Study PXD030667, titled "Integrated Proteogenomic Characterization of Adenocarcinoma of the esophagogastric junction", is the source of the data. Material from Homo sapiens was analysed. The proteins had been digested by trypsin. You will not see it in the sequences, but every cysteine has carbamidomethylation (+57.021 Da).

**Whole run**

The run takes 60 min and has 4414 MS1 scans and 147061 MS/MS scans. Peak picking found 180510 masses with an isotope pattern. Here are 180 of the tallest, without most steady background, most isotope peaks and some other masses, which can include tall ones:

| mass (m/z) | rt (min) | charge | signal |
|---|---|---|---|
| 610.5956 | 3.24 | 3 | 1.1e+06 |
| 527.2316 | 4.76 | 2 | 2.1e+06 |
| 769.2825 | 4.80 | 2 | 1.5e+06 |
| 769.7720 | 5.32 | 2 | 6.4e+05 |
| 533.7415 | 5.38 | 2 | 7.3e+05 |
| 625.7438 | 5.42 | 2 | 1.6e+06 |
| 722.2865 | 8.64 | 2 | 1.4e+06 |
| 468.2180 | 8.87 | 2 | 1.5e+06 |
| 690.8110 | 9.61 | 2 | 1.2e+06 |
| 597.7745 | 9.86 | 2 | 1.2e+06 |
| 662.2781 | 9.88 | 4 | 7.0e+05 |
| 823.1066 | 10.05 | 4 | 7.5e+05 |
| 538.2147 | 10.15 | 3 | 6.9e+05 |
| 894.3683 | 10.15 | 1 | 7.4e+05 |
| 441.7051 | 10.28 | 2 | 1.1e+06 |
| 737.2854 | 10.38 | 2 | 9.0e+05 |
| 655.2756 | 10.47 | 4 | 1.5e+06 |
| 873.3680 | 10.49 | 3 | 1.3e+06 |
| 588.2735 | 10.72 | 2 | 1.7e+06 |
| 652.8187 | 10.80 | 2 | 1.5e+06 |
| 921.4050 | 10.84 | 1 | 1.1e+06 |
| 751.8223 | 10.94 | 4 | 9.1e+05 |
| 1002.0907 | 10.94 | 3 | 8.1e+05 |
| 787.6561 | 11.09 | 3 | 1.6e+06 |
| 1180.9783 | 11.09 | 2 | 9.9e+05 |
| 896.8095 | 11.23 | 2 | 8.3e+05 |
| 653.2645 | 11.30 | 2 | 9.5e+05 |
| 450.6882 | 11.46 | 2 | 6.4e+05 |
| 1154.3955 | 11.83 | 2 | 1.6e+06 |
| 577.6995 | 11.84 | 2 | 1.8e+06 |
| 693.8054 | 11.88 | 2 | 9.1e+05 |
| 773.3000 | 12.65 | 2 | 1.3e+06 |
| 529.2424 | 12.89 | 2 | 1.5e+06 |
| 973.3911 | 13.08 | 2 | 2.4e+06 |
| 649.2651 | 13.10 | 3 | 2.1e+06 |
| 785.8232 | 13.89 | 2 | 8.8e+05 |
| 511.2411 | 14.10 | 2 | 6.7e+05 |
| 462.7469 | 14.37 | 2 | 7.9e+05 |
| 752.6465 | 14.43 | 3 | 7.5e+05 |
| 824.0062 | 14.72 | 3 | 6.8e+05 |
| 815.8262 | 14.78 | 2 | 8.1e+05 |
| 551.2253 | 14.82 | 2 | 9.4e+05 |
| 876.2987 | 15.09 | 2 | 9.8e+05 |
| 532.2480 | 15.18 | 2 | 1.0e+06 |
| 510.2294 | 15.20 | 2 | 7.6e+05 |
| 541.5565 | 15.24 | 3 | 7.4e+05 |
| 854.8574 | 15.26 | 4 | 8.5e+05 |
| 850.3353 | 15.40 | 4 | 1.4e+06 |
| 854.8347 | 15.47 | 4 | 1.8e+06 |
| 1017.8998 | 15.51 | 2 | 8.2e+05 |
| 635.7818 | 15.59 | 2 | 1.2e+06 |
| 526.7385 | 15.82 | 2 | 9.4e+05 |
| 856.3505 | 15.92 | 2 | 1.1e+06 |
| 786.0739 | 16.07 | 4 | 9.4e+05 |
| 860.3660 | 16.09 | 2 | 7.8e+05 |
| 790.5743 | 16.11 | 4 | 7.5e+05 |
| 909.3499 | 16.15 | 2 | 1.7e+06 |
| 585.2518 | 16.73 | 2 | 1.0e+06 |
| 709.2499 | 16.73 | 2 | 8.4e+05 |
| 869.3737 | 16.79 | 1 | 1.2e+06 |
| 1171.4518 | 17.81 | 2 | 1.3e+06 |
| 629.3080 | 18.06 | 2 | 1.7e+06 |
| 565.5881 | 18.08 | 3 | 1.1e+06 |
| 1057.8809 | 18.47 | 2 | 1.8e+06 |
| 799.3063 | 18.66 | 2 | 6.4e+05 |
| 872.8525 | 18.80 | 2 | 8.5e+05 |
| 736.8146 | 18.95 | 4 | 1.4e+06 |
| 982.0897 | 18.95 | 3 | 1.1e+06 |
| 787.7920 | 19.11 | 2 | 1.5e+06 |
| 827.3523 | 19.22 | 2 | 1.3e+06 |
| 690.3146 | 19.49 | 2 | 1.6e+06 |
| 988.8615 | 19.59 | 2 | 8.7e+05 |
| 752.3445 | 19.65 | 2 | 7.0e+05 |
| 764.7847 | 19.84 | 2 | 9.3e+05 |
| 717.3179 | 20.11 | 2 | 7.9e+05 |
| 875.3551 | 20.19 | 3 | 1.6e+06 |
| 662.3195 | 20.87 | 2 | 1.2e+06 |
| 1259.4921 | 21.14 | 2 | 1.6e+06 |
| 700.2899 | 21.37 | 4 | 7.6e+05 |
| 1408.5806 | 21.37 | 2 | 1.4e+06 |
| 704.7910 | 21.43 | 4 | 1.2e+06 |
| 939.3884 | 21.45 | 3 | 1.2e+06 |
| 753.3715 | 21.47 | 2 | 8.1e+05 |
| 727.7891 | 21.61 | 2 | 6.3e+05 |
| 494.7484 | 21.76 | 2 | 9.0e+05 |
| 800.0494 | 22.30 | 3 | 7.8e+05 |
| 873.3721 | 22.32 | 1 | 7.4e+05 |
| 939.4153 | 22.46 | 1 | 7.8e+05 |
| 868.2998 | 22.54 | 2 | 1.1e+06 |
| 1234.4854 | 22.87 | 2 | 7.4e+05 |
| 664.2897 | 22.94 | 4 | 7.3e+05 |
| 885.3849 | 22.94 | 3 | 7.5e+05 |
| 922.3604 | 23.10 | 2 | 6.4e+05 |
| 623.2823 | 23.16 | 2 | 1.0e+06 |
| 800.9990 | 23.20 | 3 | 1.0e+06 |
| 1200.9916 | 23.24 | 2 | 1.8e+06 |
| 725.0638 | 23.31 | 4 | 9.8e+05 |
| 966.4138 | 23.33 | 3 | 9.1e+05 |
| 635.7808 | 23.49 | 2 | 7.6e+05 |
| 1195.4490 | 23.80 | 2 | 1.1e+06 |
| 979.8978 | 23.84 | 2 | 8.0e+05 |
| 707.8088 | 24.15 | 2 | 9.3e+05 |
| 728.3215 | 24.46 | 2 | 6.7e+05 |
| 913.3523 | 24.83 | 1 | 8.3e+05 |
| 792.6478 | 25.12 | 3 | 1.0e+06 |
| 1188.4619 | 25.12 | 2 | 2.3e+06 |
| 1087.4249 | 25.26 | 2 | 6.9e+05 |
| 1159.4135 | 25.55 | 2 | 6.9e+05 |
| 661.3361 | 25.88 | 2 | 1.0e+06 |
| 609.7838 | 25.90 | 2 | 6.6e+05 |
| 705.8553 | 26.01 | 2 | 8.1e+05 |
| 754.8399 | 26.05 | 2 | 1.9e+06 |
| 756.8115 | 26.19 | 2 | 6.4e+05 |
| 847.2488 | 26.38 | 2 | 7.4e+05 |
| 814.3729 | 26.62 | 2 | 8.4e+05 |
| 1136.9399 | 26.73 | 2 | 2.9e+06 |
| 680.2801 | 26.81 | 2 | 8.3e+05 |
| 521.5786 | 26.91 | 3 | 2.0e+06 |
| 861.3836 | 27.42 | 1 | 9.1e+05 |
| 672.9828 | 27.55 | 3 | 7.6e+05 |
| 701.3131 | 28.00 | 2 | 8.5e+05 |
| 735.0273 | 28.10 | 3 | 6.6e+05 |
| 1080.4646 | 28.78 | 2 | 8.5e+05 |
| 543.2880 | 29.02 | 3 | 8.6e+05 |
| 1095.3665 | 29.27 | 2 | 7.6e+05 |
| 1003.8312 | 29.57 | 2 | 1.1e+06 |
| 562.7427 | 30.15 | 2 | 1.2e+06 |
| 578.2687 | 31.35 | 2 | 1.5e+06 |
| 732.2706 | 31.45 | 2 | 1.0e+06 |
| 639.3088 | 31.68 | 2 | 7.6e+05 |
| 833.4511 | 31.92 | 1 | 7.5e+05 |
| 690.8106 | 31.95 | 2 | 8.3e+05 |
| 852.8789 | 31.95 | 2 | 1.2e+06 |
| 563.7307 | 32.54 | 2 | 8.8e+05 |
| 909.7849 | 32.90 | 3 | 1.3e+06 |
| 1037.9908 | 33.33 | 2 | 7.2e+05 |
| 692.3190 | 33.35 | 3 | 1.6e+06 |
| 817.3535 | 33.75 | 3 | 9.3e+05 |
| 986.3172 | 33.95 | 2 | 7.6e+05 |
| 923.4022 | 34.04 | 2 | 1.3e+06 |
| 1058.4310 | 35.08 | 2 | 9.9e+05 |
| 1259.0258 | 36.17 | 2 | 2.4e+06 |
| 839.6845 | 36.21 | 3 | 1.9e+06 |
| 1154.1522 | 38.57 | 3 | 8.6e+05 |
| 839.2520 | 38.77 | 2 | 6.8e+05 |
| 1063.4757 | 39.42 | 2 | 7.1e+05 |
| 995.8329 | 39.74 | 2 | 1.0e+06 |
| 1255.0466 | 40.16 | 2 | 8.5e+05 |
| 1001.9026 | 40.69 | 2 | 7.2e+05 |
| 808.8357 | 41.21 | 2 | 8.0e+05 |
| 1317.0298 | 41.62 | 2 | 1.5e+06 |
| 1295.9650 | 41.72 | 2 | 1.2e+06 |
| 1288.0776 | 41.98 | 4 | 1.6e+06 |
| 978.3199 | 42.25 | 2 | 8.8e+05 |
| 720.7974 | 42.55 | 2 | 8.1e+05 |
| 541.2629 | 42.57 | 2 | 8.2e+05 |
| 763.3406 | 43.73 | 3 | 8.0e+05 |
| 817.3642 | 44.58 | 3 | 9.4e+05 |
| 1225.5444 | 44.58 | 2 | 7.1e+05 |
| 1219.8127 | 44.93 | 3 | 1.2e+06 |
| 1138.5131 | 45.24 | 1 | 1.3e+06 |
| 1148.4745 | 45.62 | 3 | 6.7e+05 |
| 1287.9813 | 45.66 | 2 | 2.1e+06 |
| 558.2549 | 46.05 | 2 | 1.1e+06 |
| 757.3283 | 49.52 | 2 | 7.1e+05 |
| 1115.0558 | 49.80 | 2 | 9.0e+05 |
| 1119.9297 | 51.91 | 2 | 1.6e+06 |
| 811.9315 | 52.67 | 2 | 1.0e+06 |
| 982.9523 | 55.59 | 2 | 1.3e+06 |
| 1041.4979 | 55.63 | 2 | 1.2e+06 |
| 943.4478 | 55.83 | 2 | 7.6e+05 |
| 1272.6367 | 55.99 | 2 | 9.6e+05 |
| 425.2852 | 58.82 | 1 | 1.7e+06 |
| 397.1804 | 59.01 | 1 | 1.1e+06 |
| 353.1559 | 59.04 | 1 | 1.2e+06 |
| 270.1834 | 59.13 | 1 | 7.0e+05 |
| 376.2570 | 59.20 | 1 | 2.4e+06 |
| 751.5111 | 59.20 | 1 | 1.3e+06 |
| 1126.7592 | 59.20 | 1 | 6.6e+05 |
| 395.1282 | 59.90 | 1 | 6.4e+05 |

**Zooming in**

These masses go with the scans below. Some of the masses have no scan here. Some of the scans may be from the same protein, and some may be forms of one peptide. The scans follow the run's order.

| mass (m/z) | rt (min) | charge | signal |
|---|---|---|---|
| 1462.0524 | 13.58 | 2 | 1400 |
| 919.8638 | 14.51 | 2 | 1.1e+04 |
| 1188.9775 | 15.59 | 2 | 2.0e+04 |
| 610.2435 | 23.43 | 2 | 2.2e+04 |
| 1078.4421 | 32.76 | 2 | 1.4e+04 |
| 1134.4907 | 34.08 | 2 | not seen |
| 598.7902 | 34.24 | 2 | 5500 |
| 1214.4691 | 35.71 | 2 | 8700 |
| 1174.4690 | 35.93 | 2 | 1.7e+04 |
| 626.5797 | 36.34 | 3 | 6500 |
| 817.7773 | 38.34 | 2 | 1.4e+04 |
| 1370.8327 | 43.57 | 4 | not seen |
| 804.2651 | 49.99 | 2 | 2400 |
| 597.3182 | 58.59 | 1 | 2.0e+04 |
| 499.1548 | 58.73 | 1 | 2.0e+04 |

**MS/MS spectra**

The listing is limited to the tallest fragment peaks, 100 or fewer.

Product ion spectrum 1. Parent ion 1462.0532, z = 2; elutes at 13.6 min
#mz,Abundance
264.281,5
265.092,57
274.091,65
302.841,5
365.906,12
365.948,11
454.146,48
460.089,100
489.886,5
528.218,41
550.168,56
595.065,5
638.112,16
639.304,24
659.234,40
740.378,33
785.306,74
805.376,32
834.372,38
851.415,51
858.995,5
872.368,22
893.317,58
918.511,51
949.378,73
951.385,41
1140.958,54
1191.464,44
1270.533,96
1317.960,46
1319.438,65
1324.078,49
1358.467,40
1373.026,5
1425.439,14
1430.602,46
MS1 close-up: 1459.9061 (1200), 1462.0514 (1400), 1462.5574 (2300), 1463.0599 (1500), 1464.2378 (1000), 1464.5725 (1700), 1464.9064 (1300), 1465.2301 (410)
Best hit: unidentified

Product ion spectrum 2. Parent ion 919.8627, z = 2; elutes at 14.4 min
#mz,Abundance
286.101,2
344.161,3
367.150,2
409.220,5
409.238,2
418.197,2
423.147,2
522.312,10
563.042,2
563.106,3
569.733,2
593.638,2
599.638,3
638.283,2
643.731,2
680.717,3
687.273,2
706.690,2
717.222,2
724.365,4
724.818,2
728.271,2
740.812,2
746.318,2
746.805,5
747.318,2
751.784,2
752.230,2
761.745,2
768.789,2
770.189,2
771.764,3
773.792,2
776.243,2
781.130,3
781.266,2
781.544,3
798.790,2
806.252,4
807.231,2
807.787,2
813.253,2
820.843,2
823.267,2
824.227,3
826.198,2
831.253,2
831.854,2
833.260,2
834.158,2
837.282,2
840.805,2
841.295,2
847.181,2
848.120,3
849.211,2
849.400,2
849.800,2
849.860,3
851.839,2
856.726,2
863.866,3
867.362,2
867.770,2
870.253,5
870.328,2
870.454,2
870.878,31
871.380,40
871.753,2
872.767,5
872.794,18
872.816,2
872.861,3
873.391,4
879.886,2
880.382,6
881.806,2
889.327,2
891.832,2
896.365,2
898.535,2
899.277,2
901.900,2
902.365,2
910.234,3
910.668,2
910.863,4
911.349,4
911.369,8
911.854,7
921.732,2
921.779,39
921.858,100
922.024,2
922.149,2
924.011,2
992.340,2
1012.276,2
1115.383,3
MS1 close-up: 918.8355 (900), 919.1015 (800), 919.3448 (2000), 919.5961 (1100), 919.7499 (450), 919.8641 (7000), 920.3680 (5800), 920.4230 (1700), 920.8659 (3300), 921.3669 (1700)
Best hit: GSSDGRGS(ph)DSESDLPHR
Confidence in the match: toss-up
Competing matches: GSSDGRGSDS(ph)ESDLPHR, long shot; GSSDGRGSDSES(ph)DLPHR, long shot; GSS(ph)DGRGSDSESDLPHR, long shot
Localization is not certain.
Protein: LIM and calponin homology domains-containing protein 1 (LIMCH1, Q9UPQ0)
Explained peaks (first sequence): {"409.238": "y3", "522.312": "y4", "724.365": "y6", "746.805": "y13++", "899.277": "b9", "1115.383": "b11", "870.878": "parent-H3PO4++", "910.863": "parent-H2O++", "911.349": "parent-NH3++", "871.380": "parent-H3PO4++ M+1", "911.854": "parent-NH3++ M+1"}

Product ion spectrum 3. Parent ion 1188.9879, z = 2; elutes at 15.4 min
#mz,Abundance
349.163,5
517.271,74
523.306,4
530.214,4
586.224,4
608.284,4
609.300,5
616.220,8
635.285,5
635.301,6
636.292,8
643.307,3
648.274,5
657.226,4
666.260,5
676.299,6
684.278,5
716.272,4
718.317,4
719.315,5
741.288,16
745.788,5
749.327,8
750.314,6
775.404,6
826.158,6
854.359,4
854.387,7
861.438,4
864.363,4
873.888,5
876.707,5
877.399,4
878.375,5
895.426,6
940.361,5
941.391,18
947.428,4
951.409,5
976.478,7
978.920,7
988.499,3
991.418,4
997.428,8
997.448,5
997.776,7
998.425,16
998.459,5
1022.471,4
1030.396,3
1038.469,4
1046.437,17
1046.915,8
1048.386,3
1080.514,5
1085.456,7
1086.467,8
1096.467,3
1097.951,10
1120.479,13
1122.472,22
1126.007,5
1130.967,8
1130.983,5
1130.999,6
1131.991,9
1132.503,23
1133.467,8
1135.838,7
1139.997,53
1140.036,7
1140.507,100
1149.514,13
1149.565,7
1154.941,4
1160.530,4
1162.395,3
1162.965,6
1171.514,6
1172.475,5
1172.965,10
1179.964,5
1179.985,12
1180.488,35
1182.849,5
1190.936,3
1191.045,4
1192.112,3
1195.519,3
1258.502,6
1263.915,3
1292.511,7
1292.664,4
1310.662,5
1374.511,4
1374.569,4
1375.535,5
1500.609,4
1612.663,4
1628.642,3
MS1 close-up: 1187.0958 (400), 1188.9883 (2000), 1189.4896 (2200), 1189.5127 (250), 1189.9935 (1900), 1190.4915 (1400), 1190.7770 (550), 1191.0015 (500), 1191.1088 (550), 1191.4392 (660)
Best hit: GQTPNHNQQDGDSGSLGS(ph)PSASR
Confidence in the match: near certain
Competing matches: none found
Protein: Sphingomyelin phosphodiesterase 3 (SMPD3, Q9NY59)
Explained peaks: {"517.271": "y5", "684.278": "y6", "741.288": "y7", "854.387": "y8", "941.391": "y9", "998.425": "y10", "1085.456": "y11", "1500.609": "y15", "1628.642": "y16", "1096.467": "y21++", "635.285": "b6", "749.327": "b7", "877.399": "b8", "1120.479": "b10", "1292.511": "b12", "666.260": "y6-H2O", "643.307": "y7-H3PO4", "1139.997": "parent-H3PO4++", "1179.985": "parent-H2O++", "1180.488": "parent-NH3++", "349.163": "internal PNH", "719.315": "internal PNHNQQ", "1086.467": "y11 M+1", "1140.507": "parent-H3PO4++ M+1"}

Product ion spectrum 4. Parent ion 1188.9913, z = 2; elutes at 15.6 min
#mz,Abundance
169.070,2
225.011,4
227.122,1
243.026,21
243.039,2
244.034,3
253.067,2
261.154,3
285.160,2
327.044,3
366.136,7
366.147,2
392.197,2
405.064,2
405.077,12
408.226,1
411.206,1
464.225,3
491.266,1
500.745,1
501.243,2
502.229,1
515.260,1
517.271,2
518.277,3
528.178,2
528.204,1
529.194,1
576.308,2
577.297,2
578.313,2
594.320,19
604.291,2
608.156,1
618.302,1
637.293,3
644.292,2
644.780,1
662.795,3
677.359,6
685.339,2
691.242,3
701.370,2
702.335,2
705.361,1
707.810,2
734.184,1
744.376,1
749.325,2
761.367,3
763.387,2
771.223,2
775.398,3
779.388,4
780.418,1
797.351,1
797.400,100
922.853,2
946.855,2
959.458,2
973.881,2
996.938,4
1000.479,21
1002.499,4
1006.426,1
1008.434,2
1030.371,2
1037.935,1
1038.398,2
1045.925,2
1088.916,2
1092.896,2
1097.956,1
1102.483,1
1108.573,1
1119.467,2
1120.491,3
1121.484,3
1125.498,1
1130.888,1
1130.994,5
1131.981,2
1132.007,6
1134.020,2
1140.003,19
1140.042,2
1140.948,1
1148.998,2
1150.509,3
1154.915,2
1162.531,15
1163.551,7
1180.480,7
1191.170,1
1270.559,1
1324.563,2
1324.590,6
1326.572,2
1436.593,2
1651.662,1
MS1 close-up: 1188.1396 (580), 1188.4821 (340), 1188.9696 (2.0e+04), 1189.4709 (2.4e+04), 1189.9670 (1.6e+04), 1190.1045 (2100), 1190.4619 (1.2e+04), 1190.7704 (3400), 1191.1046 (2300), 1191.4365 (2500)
Best hit: GQTPNHNQQDGDSGSLGS(ph)PSASR
Confidence in the match: long shot
Competing matches: GQTPNHNQQDGDSGS(ph)LGSPSASR, long shot; GQTPNHNQQDGDS(ph)GSLGSPSASR, long shot
Localization is not certain.
Protein: Sphingomyelin phosphodiesterase 3 (SMPD3, Q9NY59), if the peptide is right
Explained peaks (first sequence): {"517.271": "y5", "1045.925": "y20++", "749.325": "b7", "1120.491": "b10", "1436.593": "b14", "996.938": "y20-H3PO4++", "1102.483": "b10-H2O", "1140.003": "parent-H3PO4++", "1180.480": "parent-NH3++"}

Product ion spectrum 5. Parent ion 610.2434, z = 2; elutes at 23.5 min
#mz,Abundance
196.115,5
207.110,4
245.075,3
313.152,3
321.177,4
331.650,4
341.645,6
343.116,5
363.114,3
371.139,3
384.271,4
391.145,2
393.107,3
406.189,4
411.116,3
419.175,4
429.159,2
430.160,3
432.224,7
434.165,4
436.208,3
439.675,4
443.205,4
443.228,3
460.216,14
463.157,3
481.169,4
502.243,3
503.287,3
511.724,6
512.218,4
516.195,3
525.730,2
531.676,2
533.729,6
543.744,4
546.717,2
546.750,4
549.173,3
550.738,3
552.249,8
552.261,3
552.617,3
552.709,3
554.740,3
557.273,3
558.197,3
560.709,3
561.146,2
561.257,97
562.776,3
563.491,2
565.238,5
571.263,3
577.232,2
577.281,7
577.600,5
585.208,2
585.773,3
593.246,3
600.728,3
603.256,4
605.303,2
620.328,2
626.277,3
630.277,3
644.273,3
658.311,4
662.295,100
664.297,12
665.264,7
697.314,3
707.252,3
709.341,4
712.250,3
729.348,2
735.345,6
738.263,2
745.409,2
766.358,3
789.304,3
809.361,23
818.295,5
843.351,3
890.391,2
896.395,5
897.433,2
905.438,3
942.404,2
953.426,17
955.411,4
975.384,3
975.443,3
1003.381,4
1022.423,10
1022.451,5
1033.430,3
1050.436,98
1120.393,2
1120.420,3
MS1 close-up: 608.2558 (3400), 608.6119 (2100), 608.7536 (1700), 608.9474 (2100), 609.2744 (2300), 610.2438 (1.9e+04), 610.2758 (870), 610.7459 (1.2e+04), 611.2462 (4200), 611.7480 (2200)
Best hit: VS(ph)GSFPEDSSK
Confidence in the match: near certain
Competing matches: none found
Protein: Syntaxin-7 (STX7, O15400)
Explained peaks: {"321.177": "y3", "436.208": "y4", "565.238": "y5", "662.295": "y6", "331.650": "y6++", "809.361": "y7", "896.395": "y8", "953.426": "y9", "1120.420": "y10", "560.709": "y10++", "558.197": "b5", "419.175": "y4-NH3", "1022.451": "y10-H3PO4", "511.724": "y10-H3PO4++", "313.152": "b4-H3PO4", "460.216": "b5-H3PO4", "557.273": "b6-H3PO4", "561.257": "parent-H3PO4++", "245.075": "internal ED", "429.159": "internal PEDS", "516.195": "internal PEDSS"}

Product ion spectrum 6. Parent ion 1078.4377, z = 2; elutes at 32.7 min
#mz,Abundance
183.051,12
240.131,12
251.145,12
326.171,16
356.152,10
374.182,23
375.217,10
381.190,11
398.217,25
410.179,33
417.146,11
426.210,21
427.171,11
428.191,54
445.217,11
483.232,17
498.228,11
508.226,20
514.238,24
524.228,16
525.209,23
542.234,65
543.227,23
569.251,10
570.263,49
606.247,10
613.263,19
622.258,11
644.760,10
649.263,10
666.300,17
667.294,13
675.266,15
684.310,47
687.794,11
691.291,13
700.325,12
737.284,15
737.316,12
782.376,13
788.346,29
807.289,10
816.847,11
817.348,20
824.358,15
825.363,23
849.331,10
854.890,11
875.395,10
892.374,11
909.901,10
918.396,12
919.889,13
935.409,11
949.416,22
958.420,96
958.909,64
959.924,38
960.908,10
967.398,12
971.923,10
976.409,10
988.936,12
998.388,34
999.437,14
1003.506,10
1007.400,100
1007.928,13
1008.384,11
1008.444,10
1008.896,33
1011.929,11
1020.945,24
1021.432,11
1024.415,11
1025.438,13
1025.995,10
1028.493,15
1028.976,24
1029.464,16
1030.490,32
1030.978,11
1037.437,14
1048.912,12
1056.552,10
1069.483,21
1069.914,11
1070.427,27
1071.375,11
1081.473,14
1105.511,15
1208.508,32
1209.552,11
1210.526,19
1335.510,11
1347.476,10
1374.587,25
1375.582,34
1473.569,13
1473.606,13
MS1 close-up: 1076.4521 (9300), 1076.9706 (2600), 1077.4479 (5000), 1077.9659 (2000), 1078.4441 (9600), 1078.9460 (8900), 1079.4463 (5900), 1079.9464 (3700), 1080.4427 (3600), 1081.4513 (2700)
Best hit: AAPWGSNPS(ph)PSAESTQAM(ox)DR
Confidence in the match: near certain
Competing matches: none found
Protein: Dedicator of cytokinesis protein 7 (DOCK7, Q96N67)
Explained peaks: {"508.226": "y4", "737.316": "y6", "824.358": "y7", "1024.415": "y9", "1208.508": "y11", "1007.400": "y18++", "240.131": "b3", "426.210": "b4", "483.232": "b5", "570.263": "b6", "684.310": "b7", "1374.587": "y13-H3PO4", "687.794": "y13-H3PO4++", "788.346": "y15-H3PO4++", "816.847": "y16-H3PO4++", "909.901": "y17-H3PO4++", "958.420": "y18-H3PO4++", "998.388": "y18-H2O++", "666.300": "b7-H2O", "667.294": "b7-NH3", "1105.511": "b12-H3PO4", "398.217": "a4", "1029.464": "parent-H3PO4++", "1069.914": "parent-NH3++", "356.152": "internal GSNP", "428.191": "internal PWGS", "542.234": "internal PWGSN", "817.348": "y16-H3PO4++ M+1", "1375.582": "y13-H3PO4 M+1"}

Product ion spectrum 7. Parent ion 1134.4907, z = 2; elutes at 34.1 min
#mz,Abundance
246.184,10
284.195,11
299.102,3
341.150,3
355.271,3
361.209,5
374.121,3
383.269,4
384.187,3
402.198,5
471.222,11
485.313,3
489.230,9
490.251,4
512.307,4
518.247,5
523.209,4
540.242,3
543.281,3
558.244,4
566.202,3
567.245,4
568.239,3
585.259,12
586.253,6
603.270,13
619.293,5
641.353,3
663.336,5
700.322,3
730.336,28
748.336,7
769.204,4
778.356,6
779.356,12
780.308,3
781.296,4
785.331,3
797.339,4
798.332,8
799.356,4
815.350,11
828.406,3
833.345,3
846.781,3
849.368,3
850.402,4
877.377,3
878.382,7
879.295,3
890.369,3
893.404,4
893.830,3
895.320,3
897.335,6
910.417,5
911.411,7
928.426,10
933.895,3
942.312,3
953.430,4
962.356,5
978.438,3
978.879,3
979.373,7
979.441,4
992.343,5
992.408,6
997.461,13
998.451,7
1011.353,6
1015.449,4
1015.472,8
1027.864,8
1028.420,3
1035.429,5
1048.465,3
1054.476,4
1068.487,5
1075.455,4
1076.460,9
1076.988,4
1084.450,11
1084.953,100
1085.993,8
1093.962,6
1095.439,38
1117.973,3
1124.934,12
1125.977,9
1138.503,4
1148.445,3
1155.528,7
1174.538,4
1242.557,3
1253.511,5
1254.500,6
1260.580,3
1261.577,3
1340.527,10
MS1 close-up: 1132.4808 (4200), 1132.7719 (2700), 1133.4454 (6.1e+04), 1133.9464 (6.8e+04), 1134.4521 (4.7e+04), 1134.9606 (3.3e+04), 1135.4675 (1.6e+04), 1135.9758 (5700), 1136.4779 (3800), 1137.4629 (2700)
Best hit: SLSNSNPDISGTPTS(ph)PDDEVR
Confidence in the match: near certain
Competing matches: none found
Protein: Dedicator of cytokinesis protein 7 (DOCK7, Q96N67)
Explained peaks: {"518.247": "y4", "730.336": "y6", "897.335": "y7", "1095.439": "y9", "1253.511": "y11", "1340.527": "y12", "833.345": "y15++", "890.369": "y16++", "933.895": "y17++", "402.198": "b4", "489.230": "b5", "603.270": "b6", "700.322": "b7", "815.350": "b8", "928.426": "b9", "1015.472": "b10", "799.356": "y7-H3PO4", "1242.557": "y12-H3PO4", "384.187": "b4-H2O", "471.222": "b5-H2O", "585.259": "b6-H2O", "586.253": "b6-NH3", "797.339": "b8-H2O", "798.332": "b8-NH3", "910.417": "b9-H2O", "911.411": "b9-NH3", "997.461": "b10-H2O", "998.451": "b10-NH3", "1054.476": "b11-H2O", "1155.528": "b12-H2O", "1125.977": "parent-NH3++"}

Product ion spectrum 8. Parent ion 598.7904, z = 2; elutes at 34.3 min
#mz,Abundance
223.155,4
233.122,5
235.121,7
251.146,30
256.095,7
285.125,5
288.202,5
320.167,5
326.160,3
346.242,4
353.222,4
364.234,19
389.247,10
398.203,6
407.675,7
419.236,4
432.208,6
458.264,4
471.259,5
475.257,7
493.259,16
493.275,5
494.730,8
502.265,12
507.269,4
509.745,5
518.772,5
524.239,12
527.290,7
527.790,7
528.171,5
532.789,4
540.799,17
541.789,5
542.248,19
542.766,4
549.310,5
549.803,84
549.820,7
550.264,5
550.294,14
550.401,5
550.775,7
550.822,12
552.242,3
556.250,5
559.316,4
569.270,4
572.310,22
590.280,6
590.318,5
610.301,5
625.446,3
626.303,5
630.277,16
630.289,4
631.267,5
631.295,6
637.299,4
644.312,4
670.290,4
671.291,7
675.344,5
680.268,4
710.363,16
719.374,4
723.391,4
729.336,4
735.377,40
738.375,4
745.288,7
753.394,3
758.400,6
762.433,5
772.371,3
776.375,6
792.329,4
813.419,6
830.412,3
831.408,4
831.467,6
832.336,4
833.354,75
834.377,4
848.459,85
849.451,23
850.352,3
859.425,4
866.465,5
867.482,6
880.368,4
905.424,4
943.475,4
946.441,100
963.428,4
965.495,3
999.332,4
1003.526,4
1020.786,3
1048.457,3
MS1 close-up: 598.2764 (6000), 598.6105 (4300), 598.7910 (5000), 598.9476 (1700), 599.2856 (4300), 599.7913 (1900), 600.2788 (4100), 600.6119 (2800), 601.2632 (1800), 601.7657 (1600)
Best hit: LHLYNS(ph)LTR
Confidence in the match: near certain
Competing matches: none found
Protein: Cysteine--tRNA ligase, cytoplasmic (CARS1, P49589)
Explained peaks: {"389.247": "y3", "556.250": "y4", "670.290": "y5", "833.354": "y6", "946.441": "y7", "542.248": "y8++", "251.146": "b2", "364.234": "b3", "527.290": "b4", "458.264": "y4-H3PO4", "572.310": "y5-H3PO4", "735.377": "y6-H3PO4", "848.459": "y7-H3PO4", "493.259": "y8-H3PO4++", "710.363": "b6-H3PO4", "223.155": "a2", "549.803": "parent-H3PO4++", "590.280": "parent-NH3++"}

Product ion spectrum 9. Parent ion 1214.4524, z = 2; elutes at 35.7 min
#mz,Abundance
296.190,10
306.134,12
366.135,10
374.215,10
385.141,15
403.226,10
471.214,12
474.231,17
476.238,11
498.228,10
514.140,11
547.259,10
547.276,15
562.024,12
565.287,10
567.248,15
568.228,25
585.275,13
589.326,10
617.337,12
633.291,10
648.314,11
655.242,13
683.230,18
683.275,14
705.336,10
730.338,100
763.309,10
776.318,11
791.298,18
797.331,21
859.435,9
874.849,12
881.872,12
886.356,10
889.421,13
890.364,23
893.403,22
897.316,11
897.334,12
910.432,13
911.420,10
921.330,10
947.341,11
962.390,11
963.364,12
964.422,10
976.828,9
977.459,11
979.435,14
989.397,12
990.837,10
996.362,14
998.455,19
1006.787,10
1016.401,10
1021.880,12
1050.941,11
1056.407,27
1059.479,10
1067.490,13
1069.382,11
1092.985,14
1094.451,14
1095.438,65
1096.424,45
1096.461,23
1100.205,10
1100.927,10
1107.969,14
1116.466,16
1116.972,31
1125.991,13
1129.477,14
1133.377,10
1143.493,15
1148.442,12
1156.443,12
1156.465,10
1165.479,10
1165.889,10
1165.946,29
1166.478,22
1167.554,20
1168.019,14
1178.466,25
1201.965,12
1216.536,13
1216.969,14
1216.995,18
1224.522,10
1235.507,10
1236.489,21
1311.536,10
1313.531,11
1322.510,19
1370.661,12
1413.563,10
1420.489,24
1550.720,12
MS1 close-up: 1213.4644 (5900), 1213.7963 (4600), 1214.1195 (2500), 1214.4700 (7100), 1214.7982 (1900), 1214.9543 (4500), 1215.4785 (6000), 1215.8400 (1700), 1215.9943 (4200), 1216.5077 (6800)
Best hit: S(ph)LSNSNPDISGT(ph)PTS(ph)PDDEVR
Confidence in the match: toss-up
Competing matches: SLSNS(ph)NPDISGT(ph)PTS(ph)PDDEVR, long shot; SLS(ph)NSNPDISGT(ph)PTS(ph)PDDEVR, long shot
Localization is not certain.
Protein: Dedicator of cytokinesis protein 7 (DOCK7, Q96N67)
Explained peaks (first sequence): {"403.226": "y3", "633.291": "y5", "730.338": "y6", "897.334": "y7", "1420.489": "y12", "683.230": "b6", "1095.438": "b10", "1178.466": "y10-H3PO4", "1322.510": "y12-H3PO4", "1021.880": "y18-H2O++", "471.214": "b5-H3PO4", "797.331": "b8-H3PO4", "910.432": "b9-H3PO4", "1235.507": "b12-H3PO4", "655.242": "a6", "1165.479": "parent-H3PO4++"}

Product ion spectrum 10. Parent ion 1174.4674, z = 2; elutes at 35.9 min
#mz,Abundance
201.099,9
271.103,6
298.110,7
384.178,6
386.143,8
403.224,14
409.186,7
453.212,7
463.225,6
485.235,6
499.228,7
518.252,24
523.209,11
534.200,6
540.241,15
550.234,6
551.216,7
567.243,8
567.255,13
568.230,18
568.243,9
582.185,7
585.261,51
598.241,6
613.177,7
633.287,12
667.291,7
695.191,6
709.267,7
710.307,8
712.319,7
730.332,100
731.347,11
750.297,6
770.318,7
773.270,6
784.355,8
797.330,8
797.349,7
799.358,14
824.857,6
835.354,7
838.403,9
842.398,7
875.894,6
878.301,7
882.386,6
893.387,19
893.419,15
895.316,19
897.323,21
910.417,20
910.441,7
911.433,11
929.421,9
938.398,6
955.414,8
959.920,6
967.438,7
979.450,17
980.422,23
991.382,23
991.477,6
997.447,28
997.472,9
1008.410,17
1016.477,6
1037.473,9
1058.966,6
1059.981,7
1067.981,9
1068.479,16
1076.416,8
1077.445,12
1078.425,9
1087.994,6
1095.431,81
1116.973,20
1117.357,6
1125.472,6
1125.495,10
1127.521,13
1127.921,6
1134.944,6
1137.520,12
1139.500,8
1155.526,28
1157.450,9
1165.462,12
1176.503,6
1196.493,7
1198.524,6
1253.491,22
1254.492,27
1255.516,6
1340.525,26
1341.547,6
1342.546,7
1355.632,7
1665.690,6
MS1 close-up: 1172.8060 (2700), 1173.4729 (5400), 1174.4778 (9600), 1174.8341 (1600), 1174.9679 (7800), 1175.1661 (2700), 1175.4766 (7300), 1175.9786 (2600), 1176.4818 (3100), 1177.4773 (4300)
Best hit: S(ph)LSNSNPDISGTPTS(ph)PDDEVR
Confidence in the match: toss-up
Competing matches: SLSNS(ph)NPDISGTPTS(ph)PDDEVR, long shot; SLS(ph)NSNPDISGTPTS(ph)PDDEVR, long shot
Localization is not certain.
Protein: Dedicator of cytokinesis protein 7 (DOCK7, Q96N67)
Explained peaks (first sequence): {"403.224": "y3", "518.252": "y4", "633.287": "y5", "730.332": "y6", "897.323": "y7", "1196.493": "y10", "1340.525": "y12", "1665.690": "y15", "895.316": "b8", "1008.410": "b9", "1095.431": "b10", "1253.491": "b12", "712.319": "y6-H2O", "799.358": "y7-H3PO4", "1355.632": "y13-H3PO4", "784.355": "y15-H3PO4++", "824.857": "y15-NH3++", "384.178": "b4-H3PO4", "585.261": "b6-H3PO4", "797.349": "b8-H3PO4", "878.301": "b8-NH3", "910.417": "b9-H3PO4", "991.382": "b9-NH3", "997.447": "b10-H3PO4", "1077.445": "b10-H2O", "1078.425": "b10-NH3", "1155.526": "b12-H3PO4", "1125.472": "parent-H3PO4++", "1165.462": "parent-H2O++", "1254.492": "b12 M+1"}

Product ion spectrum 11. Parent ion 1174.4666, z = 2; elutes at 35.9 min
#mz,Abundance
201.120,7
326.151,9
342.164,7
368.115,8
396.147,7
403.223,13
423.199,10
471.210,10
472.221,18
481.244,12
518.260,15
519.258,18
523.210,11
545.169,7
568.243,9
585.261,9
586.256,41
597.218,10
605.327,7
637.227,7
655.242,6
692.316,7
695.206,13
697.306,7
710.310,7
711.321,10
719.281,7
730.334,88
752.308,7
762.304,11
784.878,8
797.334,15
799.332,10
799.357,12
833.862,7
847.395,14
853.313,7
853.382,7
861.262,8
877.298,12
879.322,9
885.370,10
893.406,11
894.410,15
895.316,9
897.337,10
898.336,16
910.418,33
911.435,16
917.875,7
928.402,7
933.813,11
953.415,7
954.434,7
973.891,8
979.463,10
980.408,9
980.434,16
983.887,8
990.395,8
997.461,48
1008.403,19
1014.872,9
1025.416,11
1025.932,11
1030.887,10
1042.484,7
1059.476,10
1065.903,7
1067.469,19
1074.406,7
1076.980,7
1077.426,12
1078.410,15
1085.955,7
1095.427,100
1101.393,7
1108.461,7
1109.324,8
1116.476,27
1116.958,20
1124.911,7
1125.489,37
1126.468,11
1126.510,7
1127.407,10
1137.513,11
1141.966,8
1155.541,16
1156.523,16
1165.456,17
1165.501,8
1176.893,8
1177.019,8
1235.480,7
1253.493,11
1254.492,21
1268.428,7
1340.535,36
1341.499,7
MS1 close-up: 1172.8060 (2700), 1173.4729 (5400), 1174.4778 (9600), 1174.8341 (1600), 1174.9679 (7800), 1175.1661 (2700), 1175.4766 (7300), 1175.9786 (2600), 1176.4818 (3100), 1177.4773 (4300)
Compared with scan 7, the neutral mass is about 79.95 Da heavier. Shared peaks include that scan's y4, y6, y7 and y12. Shifted by that mass, divided by the ion's charge: that scan's b8 to 895.316, b10 to 1095.427, y17++ to 973.891.
Best hit: SLSNS(ph)NPDISGTPTS(ph)PDDEVR
Confidence in the match: likely
Competing matches: SLS(ph)NSNPDISGTPTS(ph)PDDEVR, long shot
Localization is not certain.
Protein: Dedicator of cytokinesis protein 7 (DOCK7, Q96N67)
Explained peaks (first sequence): {"403.223": "y3", "518.260": "y4", "730.334": "y6", "897.337": "y7", "1340.535": "y12", "973.891": "y17++", "1030.887": "y18++", "1074.406": "y19++", "201.120": "b2", "895.316": "b8", "1008.403": "b9", "1095.427": "b10", "1253.493": "b12", "799.357": "y7-H3PO4", "879.322": "y7-H2O", "1025.416": "y19-H3PO4++", "1065.903": "y19-NH3++", "585.261": "b6-H3PO4", "797.334": "b8-H3PO4", "877.298": "b8-H2O", "910.418": "b9-H3PO4", "990.395": "b9-H2O", "997.461": "b10-H3PO4", "1077.426": "b10-H2O", "1078.410": "b10-NH3", "1155.541": "b12-H3PO4", "1235.480": "b12-H2O", "980.408": "a9", "1125.489": "parent-H3PO4++", "1165.456": "parent-H2O++"}

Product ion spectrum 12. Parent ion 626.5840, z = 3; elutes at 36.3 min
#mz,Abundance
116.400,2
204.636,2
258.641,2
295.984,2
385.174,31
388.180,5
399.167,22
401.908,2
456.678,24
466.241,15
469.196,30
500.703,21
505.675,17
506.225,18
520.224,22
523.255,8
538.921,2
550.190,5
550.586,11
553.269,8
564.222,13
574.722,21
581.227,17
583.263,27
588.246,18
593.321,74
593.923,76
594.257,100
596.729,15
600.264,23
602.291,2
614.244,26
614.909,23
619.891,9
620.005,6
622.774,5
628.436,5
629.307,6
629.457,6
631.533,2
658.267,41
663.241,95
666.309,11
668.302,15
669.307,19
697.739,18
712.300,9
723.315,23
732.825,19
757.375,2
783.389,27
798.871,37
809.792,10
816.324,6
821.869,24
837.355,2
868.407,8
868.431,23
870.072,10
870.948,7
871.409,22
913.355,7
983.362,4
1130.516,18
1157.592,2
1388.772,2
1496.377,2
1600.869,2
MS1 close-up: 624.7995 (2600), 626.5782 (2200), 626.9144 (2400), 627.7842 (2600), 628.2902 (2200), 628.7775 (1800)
Best hit: HGRDDS(ph)FDSLDSFGSR
Confidence in the match: near certain
Competing matches: none found
Protein: LIM and calponin homology domains-containing protein 1 (LIMCH1, Q9UPQ0)
Explained peaks: {"466.241": "y4", "553.269": "y5", "668.302": "y6", "868.407": "y8", "1130.516": "y10", "505.675": "b8++", "663.241": "b11++", "600.264": "y11-H3PO4++", "821.869": "y15-H3PO4++", "564.222": "b5-NH3", "399.167": "b7-H3PO4++", "456.678": "b8-H3PO4++", "596.729": "b10-H2O++", "614.244": "b11-H3PO4++", "593.923": "parent-H3PO4+++", "594.257": "parent-H3PO4+++ M+1"}

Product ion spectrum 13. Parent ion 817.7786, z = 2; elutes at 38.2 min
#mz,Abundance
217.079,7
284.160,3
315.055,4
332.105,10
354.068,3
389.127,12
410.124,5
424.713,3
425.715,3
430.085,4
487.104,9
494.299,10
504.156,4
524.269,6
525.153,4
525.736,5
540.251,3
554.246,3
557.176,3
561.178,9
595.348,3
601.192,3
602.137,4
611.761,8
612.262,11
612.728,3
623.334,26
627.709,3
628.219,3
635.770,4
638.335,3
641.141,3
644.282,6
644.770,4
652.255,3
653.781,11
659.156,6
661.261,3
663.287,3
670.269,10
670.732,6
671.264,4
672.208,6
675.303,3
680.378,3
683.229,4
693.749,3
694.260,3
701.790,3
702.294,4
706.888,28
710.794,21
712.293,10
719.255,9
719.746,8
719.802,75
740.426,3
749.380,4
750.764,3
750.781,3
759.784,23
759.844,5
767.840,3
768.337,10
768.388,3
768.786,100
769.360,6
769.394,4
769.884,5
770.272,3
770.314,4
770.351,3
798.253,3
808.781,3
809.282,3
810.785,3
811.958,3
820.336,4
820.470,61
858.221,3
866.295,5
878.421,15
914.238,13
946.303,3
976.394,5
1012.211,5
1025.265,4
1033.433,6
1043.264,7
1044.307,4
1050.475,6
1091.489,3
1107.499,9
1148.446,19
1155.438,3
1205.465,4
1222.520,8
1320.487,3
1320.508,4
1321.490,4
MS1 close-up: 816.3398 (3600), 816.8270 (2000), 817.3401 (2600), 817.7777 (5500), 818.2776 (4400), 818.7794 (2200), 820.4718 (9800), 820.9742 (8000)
Best hit: VPSPLEGS(ph)EGDGDT(ph)D
Confidence in the match: near certain
Competing matches: none found
Protein: Pseudouridylate synthase 1 homolog (PUS1, Q9Y606)
Explained peaks: {"315.055": "y2", "430.085": "y3", "487.104": "y4", "602.137": "y5", "659.156": "y6", "1012.211": "y9", "284.160": "b3", "494.299": "b5", "623.334": "b6", "976.394": "b9", "1033.433": "b10", "1148.446": "b11", "1205.465": "b12", "1320.508": "b13", "217.079": "y2-H3PO4", "332.105": "y3-H3PO4", "389.127": "y4-H3PO4", "504.156": "y5-H3PO4", "561.178": "y6-H3PO4", "641.141": "y6-H2O", "914.238": "y9-H3PO4", "1043.264": "y10-H3PO4", "749.380": "b8-H3PO4", "878.421": "b9-H3PO4", "1050.475": "b11-H3PO4", "1107.499": "b12-H3PO4", "1222.520": "b13-H3PO4", "768.786": "parent-H3PO4++", "808.781": "parent-H2O++", "354.068": "internal EGS(ph)", "524.269": "internal PSPLE", "809.282": "parent-H2O++ M+1"}

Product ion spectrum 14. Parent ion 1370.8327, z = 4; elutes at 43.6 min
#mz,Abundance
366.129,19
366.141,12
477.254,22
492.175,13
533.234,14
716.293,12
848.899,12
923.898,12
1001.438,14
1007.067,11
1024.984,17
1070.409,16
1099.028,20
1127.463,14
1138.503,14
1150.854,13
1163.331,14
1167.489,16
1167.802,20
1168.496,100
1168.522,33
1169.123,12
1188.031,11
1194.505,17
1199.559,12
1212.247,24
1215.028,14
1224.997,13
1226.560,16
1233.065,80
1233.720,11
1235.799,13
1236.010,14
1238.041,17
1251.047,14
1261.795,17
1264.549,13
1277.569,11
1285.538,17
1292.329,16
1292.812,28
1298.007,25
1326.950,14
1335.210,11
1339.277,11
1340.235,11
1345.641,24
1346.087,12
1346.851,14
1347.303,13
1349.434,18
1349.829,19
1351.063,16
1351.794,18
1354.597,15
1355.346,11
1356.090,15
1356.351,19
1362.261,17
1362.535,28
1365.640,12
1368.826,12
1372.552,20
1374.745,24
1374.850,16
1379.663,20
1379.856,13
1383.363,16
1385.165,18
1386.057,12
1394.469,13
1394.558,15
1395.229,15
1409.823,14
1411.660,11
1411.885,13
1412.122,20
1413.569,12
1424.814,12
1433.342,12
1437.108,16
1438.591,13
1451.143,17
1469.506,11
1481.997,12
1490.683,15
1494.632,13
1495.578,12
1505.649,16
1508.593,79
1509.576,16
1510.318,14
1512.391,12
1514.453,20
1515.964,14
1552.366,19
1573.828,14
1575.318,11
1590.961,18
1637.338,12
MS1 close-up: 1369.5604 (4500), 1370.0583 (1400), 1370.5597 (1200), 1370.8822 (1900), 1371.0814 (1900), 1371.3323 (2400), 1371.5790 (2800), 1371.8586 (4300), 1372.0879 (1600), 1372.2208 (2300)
Best hit: unassigned

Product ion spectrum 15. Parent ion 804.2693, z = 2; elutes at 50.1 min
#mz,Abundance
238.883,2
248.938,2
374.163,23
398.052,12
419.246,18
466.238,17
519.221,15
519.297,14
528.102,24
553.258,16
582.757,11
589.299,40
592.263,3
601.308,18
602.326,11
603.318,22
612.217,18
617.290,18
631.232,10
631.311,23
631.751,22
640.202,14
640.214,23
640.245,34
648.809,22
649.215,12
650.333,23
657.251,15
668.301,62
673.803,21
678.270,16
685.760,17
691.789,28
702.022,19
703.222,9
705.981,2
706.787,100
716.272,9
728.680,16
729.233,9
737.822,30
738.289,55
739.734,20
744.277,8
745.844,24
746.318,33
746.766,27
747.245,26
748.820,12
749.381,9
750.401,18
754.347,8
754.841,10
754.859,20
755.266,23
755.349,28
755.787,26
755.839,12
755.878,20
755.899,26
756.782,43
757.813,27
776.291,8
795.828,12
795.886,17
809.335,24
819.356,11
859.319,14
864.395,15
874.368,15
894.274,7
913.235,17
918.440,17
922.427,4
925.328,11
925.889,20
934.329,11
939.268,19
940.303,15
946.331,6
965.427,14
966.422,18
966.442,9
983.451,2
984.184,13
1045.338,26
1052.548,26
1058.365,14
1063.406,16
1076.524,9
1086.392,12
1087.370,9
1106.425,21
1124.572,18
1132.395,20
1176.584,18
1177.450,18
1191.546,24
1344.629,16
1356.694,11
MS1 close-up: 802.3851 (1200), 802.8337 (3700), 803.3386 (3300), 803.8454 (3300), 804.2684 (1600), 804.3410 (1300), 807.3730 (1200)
Best hit: DDS(ph)FDS(ph)LDSFGSR
Confidence in the match: very likely
Competing matches: none found
Protein: LIM and calponin homology domains-containing protein 1 (LIMCH1, Q9UPQ0)
Explained peaks: {"466.238": "y4", "668.301": "y6", "1063.406": "y9", "746.766": "y12++", "398.052": "b3", "965.427": "y9-H3PO4", "640.245": "y11-H3PO4++", "755.266": "parent-H3PO4++", "966.422": "y9-H3PO4 M+1"}

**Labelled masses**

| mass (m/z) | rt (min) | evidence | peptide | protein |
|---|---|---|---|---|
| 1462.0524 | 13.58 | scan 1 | not assigned | - |
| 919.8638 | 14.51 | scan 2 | GSSDGRGS(ph)DSESDLPHR (site uncertain) | LIMCH1 |
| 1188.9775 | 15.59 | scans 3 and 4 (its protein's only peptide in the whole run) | GQTPNHNQQDGDSGSLGS(ph)PSASR | SMPD3 (rests on one peptide) |
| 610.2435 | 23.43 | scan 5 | VS(ph)GSFPEDSSK | STX7 |
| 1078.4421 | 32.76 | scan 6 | AAPWGSNPS(ph)PSAESTQAM(ox)DR | DOCK7 |
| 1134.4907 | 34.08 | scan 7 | SLSNSNPDISGTPTS(ph)PDDEVR | DOCK7 |
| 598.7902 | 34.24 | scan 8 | LHLYNS(ph)LTR | CARS1 |
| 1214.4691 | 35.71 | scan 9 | S(ph)LSNSNPDISGT(ph)PTS(ph)PDDEVR (site uncertain) | DOCK7 |
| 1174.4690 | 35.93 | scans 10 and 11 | SLSNS(ph)NPDISGTPTS(ph)PDDEVR (site uncertain) | DOCK7 |
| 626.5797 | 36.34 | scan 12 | HGRDDS(ph)FDSLDSFGSR | LIMCH1 |
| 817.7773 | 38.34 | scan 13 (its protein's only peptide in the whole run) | VPSPLEGS(ph)EGDGDT(ph)D | PUS1 (rests on one peptide) |
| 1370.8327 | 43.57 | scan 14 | not assigned | - |
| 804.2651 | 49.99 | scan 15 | DDS(ph)FDS(ph)LDSFGSR | LIMCH1 |
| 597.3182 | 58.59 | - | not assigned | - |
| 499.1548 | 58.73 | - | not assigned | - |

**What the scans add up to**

- Scans 2, 12 and 15: 3 peptides of LIM and calponin homology domains-containing protein 1 (LIMCH1, Q9UPQ0). These scans cover residues 196-211 and 224-240 of its 1083 residues.
- Scans 6, 7, 9, 10 and 11: 2 peptides of Dedicator of cytokinesis protein 7 (DOCK7, Q96N67). These scans cover residues 896-916 and 938-957 of its 2140 residues.